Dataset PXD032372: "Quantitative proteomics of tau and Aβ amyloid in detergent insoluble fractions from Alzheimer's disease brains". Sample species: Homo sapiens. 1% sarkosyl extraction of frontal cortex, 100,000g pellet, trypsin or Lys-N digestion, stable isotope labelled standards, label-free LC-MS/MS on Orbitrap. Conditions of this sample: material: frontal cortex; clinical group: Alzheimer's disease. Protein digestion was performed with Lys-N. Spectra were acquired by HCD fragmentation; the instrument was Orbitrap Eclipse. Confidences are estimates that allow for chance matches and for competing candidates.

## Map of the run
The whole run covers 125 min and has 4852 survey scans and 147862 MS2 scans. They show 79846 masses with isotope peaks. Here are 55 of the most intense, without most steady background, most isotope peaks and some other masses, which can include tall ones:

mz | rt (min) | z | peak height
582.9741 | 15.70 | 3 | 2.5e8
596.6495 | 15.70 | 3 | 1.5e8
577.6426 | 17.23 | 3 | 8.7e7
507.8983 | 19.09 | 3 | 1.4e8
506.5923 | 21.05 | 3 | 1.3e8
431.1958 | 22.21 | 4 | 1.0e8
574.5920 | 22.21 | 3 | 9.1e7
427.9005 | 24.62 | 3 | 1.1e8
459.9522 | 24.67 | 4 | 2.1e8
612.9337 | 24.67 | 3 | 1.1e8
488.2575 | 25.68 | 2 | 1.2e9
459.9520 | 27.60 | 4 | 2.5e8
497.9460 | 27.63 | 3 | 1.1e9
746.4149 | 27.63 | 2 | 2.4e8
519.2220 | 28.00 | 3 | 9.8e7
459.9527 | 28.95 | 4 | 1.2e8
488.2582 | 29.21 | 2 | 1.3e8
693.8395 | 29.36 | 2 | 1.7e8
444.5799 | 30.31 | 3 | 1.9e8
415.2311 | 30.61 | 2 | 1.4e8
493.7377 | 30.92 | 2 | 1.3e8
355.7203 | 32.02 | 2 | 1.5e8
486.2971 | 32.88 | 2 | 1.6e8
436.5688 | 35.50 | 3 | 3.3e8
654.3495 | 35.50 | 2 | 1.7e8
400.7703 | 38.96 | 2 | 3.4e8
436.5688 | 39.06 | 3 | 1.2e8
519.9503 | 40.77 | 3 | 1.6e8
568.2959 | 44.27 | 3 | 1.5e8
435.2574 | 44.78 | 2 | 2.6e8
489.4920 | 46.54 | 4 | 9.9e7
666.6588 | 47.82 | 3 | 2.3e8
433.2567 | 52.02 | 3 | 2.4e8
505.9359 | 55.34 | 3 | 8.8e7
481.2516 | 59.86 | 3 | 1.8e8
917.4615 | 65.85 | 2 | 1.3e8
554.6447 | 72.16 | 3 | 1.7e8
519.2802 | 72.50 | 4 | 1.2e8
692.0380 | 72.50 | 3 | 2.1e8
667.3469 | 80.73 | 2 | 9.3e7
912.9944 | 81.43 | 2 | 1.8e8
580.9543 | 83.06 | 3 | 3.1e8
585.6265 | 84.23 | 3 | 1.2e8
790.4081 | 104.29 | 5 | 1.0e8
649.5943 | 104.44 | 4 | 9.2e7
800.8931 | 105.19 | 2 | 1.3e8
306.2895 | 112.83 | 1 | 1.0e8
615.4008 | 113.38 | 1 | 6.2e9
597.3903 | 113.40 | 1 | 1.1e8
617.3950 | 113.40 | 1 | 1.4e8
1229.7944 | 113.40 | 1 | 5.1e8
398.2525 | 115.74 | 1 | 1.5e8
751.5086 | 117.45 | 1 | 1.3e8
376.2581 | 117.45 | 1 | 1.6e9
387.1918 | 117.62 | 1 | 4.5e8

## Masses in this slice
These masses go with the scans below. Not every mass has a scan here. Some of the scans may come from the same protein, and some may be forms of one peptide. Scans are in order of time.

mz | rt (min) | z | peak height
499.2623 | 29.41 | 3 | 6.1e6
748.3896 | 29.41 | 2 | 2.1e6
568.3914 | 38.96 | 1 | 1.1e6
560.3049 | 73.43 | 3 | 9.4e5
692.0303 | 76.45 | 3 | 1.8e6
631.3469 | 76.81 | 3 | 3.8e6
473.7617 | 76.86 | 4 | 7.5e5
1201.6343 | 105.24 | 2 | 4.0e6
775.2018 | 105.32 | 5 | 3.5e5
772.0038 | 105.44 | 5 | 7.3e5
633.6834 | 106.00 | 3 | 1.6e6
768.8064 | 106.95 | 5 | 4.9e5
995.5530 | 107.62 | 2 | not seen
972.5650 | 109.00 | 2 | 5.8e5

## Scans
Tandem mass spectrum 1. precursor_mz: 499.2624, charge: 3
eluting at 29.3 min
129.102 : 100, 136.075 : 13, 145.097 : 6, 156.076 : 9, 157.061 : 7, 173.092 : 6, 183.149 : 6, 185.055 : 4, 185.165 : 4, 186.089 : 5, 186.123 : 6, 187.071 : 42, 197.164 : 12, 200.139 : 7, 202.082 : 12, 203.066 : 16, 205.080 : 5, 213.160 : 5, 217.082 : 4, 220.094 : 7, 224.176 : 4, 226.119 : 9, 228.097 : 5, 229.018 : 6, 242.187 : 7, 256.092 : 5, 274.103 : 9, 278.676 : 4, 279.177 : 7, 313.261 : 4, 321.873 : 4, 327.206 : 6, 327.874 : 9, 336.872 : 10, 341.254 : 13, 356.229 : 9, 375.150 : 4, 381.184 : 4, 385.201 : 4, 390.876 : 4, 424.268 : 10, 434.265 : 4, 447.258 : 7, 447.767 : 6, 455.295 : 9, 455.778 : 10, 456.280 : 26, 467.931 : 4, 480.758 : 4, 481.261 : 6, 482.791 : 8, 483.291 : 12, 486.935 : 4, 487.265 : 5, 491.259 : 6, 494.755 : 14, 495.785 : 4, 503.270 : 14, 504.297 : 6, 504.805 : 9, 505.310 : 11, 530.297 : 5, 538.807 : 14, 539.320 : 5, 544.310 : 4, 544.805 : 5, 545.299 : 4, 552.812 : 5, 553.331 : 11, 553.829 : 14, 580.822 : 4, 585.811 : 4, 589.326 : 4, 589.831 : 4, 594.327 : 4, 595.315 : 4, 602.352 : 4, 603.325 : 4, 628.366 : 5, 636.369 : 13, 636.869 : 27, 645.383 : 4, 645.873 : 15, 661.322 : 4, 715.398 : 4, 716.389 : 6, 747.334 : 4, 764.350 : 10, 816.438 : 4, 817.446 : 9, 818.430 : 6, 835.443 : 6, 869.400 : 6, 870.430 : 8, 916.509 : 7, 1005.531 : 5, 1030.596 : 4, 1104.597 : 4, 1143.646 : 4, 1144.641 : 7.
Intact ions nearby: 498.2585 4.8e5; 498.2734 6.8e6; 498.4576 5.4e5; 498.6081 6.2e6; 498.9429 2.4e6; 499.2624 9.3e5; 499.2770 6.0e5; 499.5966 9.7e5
Matches:
  KIVSGKDYNVTANS, highly likely
Protein: L-lactate dehydrogenase A chain (LDHA, P00338)
Fragment matches: 220.09 is y2; 242.19 is b2; 341.25 is b3; 1005.53 is b9; 503.27 is b9^2+; 1104.60 is b10; 552.81 is b10^2+; 603.33 is b11^2+; 202.08 is y2-18; 203.07 is y2-17; 274.10 is y3-17; 375.15 is y4-17; 224.18 is b2-18; 494.76 is b9-17^2+; 594.33 is b11-18^2+; 313.26 is a3; 136.08 is immonium Y

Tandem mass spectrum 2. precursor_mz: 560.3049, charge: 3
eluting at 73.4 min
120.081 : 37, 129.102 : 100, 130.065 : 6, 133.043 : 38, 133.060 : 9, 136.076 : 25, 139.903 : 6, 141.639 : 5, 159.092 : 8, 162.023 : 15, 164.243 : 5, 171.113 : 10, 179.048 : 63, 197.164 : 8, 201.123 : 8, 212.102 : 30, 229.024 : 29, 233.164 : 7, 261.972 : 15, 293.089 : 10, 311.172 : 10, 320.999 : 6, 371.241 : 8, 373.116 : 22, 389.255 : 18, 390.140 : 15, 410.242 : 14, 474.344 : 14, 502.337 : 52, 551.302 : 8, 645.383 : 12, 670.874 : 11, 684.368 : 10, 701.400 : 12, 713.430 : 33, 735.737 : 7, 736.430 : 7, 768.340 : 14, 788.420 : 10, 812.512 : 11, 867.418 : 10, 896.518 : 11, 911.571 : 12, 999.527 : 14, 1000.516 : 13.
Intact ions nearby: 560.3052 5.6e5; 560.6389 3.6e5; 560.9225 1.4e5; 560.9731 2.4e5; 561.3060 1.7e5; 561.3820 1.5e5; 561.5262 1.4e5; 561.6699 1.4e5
Matches:
  KFIIPNVVKYSPNC(cam), almost certain
Protein: L-lactate dehydrogenase A chain (LDHA, P00338)
Fragment matches: 179.05 is y1; 293.09 is y2; 390.14 is y3; 768.34 is y6; 867.42 is y7; 389.26 is b3; 502.34 is b4; 713.43 is b6; 812.51 is b7; 911.57 is b8; 645.38 is b11^2+; 373.12 is y3-17; 371.24 is b3-18; 474.34 is a4; 212.10 is internal-PN; 311.17 is internal-PNV; 410.24 is internal-PNVV; 701.40 is internal-PNVVKY; 120.08 is immonium F; 133.04 is immonium C(cam); 136.08 is immonium Y

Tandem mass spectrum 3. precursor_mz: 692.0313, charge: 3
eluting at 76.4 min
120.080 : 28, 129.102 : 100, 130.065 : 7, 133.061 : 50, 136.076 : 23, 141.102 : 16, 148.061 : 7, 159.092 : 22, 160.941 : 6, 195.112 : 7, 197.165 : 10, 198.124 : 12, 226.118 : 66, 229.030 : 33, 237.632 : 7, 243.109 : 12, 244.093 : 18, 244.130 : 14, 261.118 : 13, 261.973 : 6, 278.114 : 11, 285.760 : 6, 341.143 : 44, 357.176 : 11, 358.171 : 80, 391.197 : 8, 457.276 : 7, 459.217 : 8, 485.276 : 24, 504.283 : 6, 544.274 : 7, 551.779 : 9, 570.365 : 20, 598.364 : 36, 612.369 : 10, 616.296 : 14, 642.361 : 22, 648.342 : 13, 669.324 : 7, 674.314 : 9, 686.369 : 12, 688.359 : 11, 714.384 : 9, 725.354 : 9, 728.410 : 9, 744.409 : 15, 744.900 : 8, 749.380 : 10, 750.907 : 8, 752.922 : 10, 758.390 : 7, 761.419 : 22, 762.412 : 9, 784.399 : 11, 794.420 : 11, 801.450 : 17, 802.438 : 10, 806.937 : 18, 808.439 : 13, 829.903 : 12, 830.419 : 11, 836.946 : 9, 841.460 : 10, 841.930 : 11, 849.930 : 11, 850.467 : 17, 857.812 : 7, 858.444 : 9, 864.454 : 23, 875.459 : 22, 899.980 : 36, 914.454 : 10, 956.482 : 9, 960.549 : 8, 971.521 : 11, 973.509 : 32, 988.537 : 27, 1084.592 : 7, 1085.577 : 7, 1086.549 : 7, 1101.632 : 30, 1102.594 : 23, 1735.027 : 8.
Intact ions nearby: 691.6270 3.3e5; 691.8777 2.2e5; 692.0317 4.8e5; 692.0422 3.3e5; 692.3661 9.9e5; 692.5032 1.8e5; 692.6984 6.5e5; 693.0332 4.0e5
Matches:
  KDQLIYNLLKEEQTPQN, almost certain
Protein: L-lactate dehydrogenase A chain (LDHA, P00338)
Fragment matches: 133.06 is y1; 261.12 is y2; 358.17 is y3; 459.22 is y4; 1086.55 is y9; 973.51 is y16^2+; 244.13 is b2; 485.28 is b4; 598.36 is b5; 761.42 is b6; 875.46 is b7; 988.54 is b8; 1101.63 is b9; 744.41 is b12^2+; 808.44 is b13^2+; 971.52 is b16^2+; 243.11 is y2-18; 244.09 is y2-17; 341.14 is y3-17; 648.34 is y11-18^2+; 226.12 is b2-18; 858.44 is b7-17; 1084.59 is b9-17; 457.28 is a4; 570.37 is a5; 960.55 is a8; 686.37 is precursor-17^3+; 278.11 is internal-YN; 357.18 is internal-DQL; 391.20 is internal-IYN; 504.28 is internal-LIYN; 136.08 is immonium Y

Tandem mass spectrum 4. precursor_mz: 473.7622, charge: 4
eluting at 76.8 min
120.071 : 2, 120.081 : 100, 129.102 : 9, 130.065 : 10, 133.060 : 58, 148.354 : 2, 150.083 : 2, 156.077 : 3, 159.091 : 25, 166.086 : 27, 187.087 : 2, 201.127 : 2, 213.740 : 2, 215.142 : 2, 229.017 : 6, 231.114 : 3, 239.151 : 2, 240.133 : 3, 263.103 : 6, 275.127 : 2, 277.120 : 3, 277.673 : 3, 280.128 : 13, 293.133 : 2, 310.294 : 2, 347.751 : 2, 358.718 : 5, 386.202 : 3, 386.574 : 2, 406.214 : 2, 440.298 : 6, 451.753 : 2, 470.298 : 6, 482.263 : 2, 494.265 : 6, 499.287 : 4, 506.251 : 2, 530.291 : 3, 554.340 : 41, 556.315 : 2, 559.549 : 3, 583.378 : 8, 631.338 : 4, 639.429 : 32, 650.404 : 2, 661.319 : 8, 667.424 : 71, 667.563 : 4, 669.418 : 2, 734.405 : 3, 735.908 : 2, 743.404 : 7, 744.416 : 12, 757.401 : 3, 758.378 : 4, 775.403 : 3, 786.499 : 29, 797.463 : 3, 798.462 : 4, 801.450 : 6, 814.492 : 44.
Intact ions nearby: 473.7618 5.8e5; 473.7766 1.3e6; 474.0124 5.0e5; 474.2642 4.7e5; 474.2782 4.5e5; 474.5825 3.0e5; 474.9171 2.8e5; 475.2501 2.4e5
Matches:
  KKSADTLWGIQKELQF, highly likely
Protein: L-lactate dehydrogenase A chain (LDHA, P00338)
Fragment matches: 166.09 is y1; 129.10 is b2^2+; 530.29 is b5; 631.34 is b6; 744.42 is b7; 494.27 is b9^2+; 743.40 is b13^2+; 277.12 is y2-17; 775.40 is y6-17; 734.41 is b13-18^2+; 386.20 is internal-QKE; 499.29 is internal-IQKE; 120.08 is immonium F; 159.09 is immonium W

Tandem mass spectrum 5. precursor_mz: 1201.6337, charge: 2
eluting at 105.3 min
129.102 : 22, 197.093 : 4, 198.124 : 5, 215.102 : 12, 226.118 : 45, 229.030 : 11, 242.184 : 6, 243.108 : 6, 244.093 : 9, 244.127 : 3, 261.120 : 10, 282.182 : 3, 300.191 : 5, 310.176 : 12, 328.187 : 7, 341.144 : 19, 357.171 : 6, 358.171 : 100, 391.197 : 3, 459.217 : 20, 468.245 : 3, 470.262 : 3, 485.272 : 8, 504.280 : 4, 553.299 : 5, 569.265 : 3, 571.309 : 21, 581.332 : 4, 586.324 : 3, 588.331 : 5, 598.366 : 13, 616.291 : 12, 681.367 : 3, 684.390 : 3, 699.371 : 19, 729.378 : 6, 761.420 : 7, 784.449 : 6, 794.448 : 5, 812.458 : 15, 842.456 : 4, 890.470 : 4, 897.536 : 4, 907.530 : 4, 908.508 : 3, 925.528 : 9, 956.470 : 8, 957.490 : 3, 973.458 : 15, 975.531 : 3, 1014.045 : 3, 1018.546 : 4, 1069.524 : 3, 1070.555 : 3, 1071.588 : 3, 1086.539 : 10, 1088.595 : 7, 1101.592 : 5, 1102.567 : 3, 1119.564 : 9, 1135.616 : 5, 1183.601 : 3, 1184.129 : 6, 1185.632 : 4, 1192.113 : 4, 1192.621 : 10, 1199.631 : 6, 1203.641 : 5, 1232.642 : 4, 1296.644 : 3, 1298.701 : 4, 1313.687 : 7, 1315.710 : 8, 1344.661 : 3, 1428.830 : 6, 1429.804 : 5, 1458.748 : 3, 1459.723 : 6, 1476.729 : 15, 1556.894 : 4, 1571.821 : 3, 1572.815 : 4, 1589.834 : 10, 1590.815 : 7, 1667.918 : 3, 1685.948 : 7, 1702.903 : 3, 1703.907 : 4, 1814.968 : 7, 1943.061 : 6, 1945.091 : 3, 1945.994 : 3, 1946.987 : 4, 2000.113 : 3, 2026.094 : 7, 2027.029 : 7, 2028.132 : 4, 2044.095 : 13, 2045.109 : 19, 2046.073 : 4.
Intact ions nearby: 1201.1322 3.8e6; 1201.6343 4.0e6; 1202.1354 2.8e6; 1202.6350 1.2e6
Compared with scan 3, the neutral mass is about 328.18 Da heavier. Recurring here: scan 3's y2, y3, y4 and y9. Shifted by that mass, divided by the ion's charge: scan 3's b7 to 1203.64 (b10 here), b9 to 1429.80 (b12 here), b12^2+ to 908.51 (b15^2+ here), b16^2+ to 1135.62 (b19^2+ here).
Matches:
  (carb)-ATLKDQLIYNLLKEEQTPQN, more likely than not
  ATLK(carb)DQLIYNLLKEEQTPQN, less likely
Protein: L-lactate dehydrogenase A chain (LDHA, P00338)
Fragment matches, taking the likeliest candidate: 261.12 is y2; 358.17 is y3; 459.22 is y4; 973.46 is y8; 1086.54 is y9; 1199.63 is y10; 1313.69 is y11; 1476.73 is y12; 1589.83 is y13; 1702.90 is y14; 1945.99 is y16; 1203.64 is b10; 1429.80 is b12; 908.51 is b15^2+; 2045.11 is b17; 1071.59 is b18^2+; 1135.62 is b19^2+; 243.11 is y2-18; 244.09 is y2-17; 341.14 is y3-17; 569.27 is y5-18; 1069.52 is y9-17; 1296.64 is y11-17; 1458.75 is y12-18; 1459.72 is y12-17; 1571.82 is y13-18; 1572.82 is y13-17; 1185.63 is b10-18; 1298.70 is b11-18; 1014.05 is b17-18^2+; 1192.62 is precursor-18^2+; 391.20 is internal-IYN; 470.26 is internal-DQLI; 485.27 is internal-LKDQ; 504.28 is internal-LIYN; 1703.91 is y14 M+1; 1946.99 is y16 M+1

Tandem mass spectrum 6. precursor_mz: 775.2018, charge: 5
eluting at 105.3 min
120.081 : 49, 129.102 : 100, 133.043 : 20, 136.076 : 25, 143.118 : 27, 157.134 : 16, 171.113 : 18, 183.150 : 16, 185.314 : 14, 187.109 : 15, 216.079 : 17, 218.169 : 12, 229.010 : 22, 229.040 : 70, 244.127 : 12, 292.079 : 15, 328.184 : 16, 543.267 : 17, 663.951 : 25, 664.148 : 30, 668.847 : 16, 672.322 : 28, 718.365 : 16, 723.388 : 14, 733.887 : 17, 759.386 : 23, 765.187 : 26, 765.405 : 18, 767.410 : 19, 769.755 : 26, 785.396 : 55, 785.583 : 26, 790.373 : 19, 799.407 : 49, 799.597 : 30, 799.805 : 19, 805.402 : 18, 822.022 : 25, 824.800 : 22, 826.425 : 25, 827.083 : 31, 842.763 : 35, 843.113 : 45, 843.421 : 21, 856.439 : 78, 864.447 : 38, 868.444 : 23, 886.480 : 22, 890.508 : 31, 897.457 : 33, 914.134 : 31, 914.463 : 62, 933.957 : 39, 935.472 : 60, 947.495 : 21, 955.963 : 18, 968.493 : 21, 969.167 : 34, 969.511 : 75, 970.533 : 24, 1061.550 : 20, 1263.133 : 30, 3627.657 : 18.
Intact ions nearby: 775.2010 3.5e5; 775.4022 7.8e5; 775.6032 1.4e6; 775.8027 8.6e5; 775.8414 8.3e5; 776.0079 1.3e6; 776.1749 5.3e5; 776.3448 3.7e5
Matches:
  KDLADELALVDVIEDKLKGEM(ox)M(ox)DLQHGSLFLRTP, highly likely
Protein: L-lactate dehydrogenase A chain (LDHA, P00338)
Fragment matches: 890.51 is y8; 826.43 is y21^3+; 935.47 is y24^3+; 968.49 is y25^3+; 244.13 is b2; 543.27 is b5; 672.32 is b6; 785.40 is b7; 856.44 is b8; 969.51 is b9; 328.18 is internal-LVD; 120.08 is immonium F

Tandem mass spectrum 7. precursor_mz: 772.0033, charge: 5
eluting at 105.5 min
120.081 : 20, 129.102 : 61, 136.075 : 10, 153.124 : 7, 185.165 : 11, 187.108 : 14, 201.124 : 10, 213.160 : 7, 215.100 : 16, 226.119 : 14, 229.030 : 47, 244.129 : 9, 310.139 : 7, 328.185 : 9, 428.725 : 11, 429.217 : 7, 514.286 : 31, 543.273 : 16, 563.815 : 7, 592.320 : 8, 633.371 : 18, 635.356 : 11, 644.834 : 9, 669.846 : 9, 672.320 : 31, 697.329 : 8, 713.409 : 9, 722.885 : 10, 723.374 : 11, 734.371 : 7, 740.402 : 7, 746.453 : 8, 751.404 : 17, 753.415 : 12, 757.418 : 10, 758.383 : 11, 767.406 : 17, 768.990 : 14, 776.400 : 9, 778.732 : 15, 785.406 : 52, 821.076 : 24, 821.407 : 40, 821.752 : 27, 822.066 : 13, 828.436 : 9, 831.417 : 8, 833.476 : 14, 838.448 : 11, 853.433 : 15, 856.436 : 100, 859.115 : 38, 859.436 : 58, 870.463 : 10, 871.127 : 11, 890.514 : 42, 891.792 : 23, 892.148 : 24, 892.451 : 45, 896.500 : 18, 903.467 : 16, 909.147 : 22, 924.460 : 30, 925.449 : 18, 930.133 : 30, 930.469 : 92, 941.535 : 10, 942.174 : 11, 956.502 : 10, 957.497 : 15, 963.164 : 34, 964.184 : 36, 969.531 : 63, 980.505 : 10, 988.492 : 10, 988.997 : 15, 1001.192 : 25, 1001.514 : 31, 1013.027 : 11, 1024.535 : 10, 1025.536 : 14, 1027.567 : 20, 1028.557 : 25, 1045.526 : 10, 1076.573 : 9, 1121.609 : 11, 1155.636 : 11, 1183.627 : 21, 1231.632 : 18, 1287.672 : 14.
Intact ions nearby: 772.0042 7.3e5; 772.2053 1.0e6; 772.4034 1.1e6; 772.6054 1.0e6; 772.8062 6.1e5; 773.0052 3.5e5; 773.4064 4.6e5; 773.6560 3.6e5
Compared with scan 6, the neutral mass is about 15.99 Da lighter. Recurring here: that scan's b2, b5, b6, b7, b8, b9 and y8. Moved by the same mass, divided by the ion's charge: scan 6's y21^3+ to 821.08, y24^3+ to 930.13, y25^3+ to 963.16.
Matches:
  KDLADELALVDVIEDKLKGEMM(ox)DLQHGSLFLRTP, about even
  KDLADELALVDVIEDKLKGEM(ox)MDLQHGSLFLRTP, about even
Protein: L-lactate dehydrogenase A chain (LDHA, P00338)
Fragment matches, taking the likeliest candidate: 633.37 is y5; 746.45 is y6; 833.48 is y7; 890.51 is y8; 1027.57 is y9; 514.29 is y9^2+; 1155.64 is y10; 831.42 is y14^2+; 924.46 is y16^2+; 988.49 is y17^2+; 821.08 is y21^3+; 1287.67 is y22^2+; 891.79 is y23^3+; 930.13 is y24^3+; 963.16 is y25^3+; 1024.54 is y27^3+; 723.37 is y32^5+; 244.13 is b2; 543.27 is b5; 672.32 is b6; 785.41 is b7; 856.44 is b8; 428.73 is b8^2+; 969.53 is b9; 1183.63 is b11; 592.32 is b11^2+; 226.12 is b2-18; 767.41 is b7-18; 941.54 is a9; 328.19 is internal-LVD; 120.08 is immonium F; 821.41 is y21^3+ M+1; 930.47 is y24^3+ M+1; 989.00 is y17^2+ M+1

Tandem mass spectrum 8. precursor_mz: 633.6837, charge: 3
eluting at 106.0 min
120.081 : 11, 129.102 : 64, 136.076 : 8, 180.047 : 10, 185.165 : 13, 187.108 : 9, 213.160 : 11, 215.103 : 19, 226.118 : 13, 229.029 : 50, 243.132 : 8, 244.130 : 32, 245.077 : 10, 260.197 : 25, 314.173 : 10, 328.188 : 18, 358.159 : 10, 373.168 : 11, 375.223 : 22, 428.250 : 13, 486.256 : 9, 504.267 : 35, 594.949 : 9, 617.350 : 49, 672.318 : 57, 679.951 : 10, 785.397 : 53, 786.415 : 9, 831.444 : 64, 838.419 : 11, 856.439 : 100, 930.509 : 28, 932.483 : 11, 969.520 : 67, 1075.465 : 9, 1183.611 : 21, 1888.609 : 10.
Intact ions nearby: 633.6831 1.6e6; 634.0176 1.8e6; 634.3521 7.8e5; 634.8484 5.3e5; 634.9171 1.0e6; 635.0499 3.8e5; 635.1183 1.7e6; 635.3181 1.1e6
Against scan 6, this peptide measures about 1972.94 Da lighter. The peaks in common include that scan's b2, b6, b7, b8 and b9.
Matches:
  KDLADELALVDVIEDKL, almost certain
Protein: L-lactate dehydrogenase A chain (LDHA, P00338)
Fragment matches: 260.20 is y2; 375.22 is y3; 504.27 is y4; 617.35 is y5; 831.44 is y7; 930.51 is y8; 244.13 is b2; 428.25 is b4; 672.32 is b6; 785.40 is b7; 856.44 is b8; 969.52 is b9; 1183.61 is b11; 486.26 is y4-18; 226.12 is b2-18; 838.42 is b8-18; 185.17 is internal-LV-28; 187.11 is internal-VD-28; 213.16 is internal-LV; 215.10 is internal-VD; 243.13 is internal-EL; 245.08 is internal-DE; 328.19 is internal-LVD; 358.16 is internal-DEL; 373.17 is internal-EDK

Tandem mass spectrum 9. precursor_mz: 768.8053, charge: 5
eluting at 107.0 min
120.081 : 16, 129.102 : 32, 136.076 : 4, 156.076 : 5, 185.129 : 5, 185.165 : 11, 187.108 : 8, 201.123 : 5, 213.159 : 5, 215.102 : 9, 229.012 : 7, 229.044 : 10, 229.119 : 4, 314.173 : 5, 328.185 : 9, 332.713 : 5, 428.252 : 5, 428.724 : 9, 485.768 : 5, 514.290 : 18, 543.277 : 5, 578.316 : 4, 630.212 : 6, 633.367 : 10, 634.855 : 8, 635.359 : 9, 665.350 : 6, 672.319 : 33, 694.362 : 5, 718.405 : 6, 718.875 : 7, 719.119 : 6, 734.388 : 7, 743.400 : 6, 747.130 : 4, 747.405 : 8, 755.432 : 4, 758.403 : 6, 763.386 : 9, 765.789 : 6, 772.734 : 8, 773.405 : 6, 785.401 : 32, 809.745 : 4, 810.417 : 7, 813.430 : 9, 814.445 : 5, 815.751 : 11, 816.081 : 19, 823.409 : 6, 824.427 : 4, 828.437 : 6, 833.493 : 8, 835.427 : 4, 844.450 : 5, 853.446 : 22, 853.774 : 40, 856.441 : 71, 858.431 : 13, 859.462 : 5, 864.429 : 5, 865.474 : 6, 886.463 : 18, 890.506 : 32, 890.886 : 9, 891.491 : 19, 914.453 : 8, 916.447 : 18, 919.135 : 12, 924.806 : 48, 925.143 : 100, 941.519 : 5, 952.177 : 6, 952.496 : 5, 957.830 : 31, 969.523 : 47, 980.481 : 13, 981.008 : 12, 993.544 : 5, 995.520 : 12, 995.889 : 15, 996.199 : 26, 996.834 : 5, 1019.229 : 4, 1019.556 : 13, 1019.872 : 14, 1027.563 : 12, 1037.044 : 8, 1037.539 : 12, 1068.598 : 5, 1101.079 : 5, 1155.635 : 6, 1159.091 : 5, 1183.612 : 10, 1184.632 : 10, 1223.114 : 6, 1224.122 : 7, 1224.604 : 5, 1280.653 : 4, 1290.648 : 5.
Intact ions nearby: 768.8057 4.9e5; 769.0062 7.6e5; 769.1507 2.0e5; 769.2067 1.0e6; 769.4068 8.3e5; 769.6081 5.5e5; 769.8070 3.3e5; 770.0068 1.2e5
Relative to scan 6, the neutral mass is about 31.98 Da lighter. Shared peaks include scan 6's b5, b6, b7, b8, b9 and y8. Shifted by that mass, divided by the ion's charge: that scan's y21^3+ to 815.75, y24^3+ to 924.81, y25^3+ to 957.83.
Matches:
  KDLADELALVDVIEDKLKGEMMDLQHGSLFLRTP, almost certain
Protein: L-lactate dehydrogenase A chain (LDHA, P00338)
Fragment matches: 633.37 is y5; 833.49 is y7; 890.51 is y8; 1027.56 is y9; 514.29 is y9^2+; 1155.64 is y10; 578.32 is y10^2+; 634.86 is y11^2+; 823.41 is y14^2+; 916.45 is y16^2+; 980.48 is y17^2+; 1037.04 is y18^2+; 1101.08 is y19^2+; 734.39 is y19^3+; 772.73 is y20^3+; 1223.11 is y21^2+; 815.75 is y21^3+; 853.45 is y22^3+; 886.46 is y23^3+; 924.81 is y24^3+; 957.83 is y25^3+; 995.52 is y26^3+; 428.25 is b4; 543.28 is b5; 672.32 is b6; 785.40 is b7; 856.44 is b8; 428.72 is b8^2+; 969.52 is b9; 1068.60 is b10; 1183.61 is b11; 952.50 is b9-17; 185.13 is internal-LA; 185.17 is internal-LV-28; 187.11 is internal-VD-28; 201.12 is internal-SL; 213.16 is internal-LV; 215.10 is internal-VD; 229.12 is internal-DL; 314.17 is internal-ELA; 328.19 is internal-LVD; 120.08 is immonium F; 635.36 is y11^2+ M+1; 816.08 is y21^3+ M+1; 853.77 is y22^3+ M+1; 925.14 is y24^3+ M+1; 1037.54 is y18^2+ M+1

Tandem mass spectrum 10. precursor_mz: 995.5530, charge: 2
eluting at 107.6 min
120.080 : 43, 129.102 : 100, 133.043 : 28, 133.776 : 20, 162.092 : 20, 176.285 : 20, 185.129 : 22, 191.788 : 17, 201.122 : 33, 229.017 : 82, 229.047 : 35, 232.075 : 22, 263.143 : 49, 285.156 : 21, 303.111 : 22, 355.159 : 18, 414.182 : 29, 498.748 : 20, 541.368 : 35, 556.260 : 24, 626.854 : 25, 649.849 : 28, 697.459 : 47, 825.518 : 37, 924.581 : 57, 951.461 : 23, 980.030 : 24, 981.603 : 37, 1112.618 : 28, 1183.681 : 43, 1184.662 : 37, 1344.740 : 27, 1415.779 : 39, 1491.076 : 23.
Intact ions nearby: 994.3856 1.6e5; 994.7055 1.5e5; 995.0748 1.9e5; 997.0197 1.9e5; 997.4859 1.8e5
Matches:
  KITVVGVGAVGMAC(cam)AISILM, highly likely
Protein: L-lactate dehydrogenase A chain (LDHA, P00338)
Fragment matches: 263.14 is y2; 541.37 is b5; 697.46 is b7; 825.52 is b9; 924.58 is b10; 981.60 is b11; 1183.68 is b13; 285.16 is internal-GVGA; 303.11 is internal-AC(cam)A; 133.04 is immonium C(cam)

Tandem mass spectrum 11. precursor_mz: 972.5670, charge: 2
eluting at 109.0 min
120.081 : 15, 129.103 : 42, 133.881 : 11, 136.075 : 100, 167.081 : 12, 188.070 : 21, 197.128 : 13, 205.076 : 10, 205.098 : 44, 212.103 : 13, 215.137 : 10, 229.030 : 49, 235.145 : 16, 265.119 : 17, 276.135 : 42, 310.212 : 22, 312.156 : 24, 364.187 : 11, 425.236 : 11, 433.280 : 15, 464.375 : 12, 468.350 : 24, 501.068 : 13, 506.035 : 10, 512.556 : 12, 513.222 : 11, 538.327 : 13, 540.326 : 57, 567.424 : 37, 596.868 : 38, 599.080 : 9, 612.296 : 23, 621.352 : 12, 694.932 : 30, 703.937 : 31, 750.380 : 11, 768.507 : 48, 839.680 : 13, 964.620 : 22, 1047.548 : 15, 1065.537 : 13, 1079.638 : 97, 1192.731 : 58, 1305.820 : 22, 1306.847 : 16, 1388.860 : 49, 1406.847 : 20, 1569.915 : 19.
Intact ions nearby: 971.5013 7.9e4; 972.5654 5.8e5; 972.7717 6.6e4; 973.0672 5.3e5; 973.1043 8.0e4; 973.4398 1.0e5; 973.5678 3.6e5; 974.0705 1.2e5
Matches:
  KLLIVSNPVDILTYVAW, almost certain
Protein: L-lactate dehydrogenase A chain (LDHA, P00338) (or a close relative)
Fragment matches: 205.10 is y1; 276.14 is y2; 468.35 is b4; 567.42 is b5; 768.51 is b7; 433.28 is b8^2+; 964.62 is b9; 1079.64 is b10; 540.33 is b10^2+; 1192.73 is b11; 596.87 is b11^2+; 1305.82 is b12; 1406.85 is b13; 703.94 is b13^2+; 1569.92 is b14; 1388.86 is b13-18; 694.93 is b13-18^2+; 197.13 is internal-PV; 212.10 is internal-NP; 215.14 is internal-LT; 265.12 is internal-TY; 312.16 is internal-PVD; 364.19 is internal-TYV; 538.33 is internal-PVDIL; 136.08 is immonium Y

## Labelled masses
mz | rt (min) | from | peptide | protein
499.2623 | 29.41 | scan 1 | KIVSGKDYNVTANS | LDHA
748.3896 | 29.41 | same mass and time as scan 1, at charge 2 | KIVSGKDYNVTANS | LDHA
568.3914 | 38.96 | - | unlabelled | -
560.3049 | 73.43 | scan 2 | KFIIPNVVKYSPNC(cam) | LDHA
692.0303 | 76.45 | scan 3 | KDQLIYNLLKEEQTPQN | LDHA
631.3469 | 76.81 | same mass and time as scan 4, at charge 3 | KKSADTLWGIQKELQF | LDHA
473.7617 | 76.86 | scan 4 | KKSADTLWGIQKELQF | LDHA
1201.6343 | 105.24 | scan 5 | (carb)-ATLKDQLIYNLLKEEQTPQN (site uncertain) | LDHA
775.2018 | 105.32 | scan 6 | KDLADELALVDVIEDKLKGEM(ox)M(ox)DLQHGSLFLRTP | LDHA
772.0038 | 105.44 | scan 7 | KDLADELALVDVIEDKLKGEMM(ox)DLQHGSLFLRTP (site uncertain) | LDHA
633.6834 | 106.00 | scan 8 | KDLADELALVDVIEDKL | LDHA
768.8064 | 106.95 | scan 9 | KDLADELALVDVIEDKLKGEMMDLQHGSLFLRTP | LDHA
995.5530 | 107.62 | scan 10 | KITVVGVGAVGMAC(cam)AISILM | LDHA
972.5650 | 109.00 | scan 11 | KLLIVSNPVDILTYVAW | LDHA (or a close relative)

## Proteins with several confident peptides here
- Scans 1, 2, 3, 4, 5, 6, 7, 8, 9, 10 and 11: 9 peptides of L-lactate dehydrogenase A chain (LDHA, P00338). These scans cover residues 2-89, 118-148 and 317-332 of its 332 residues. 1 of the peptides could also come from a close relative.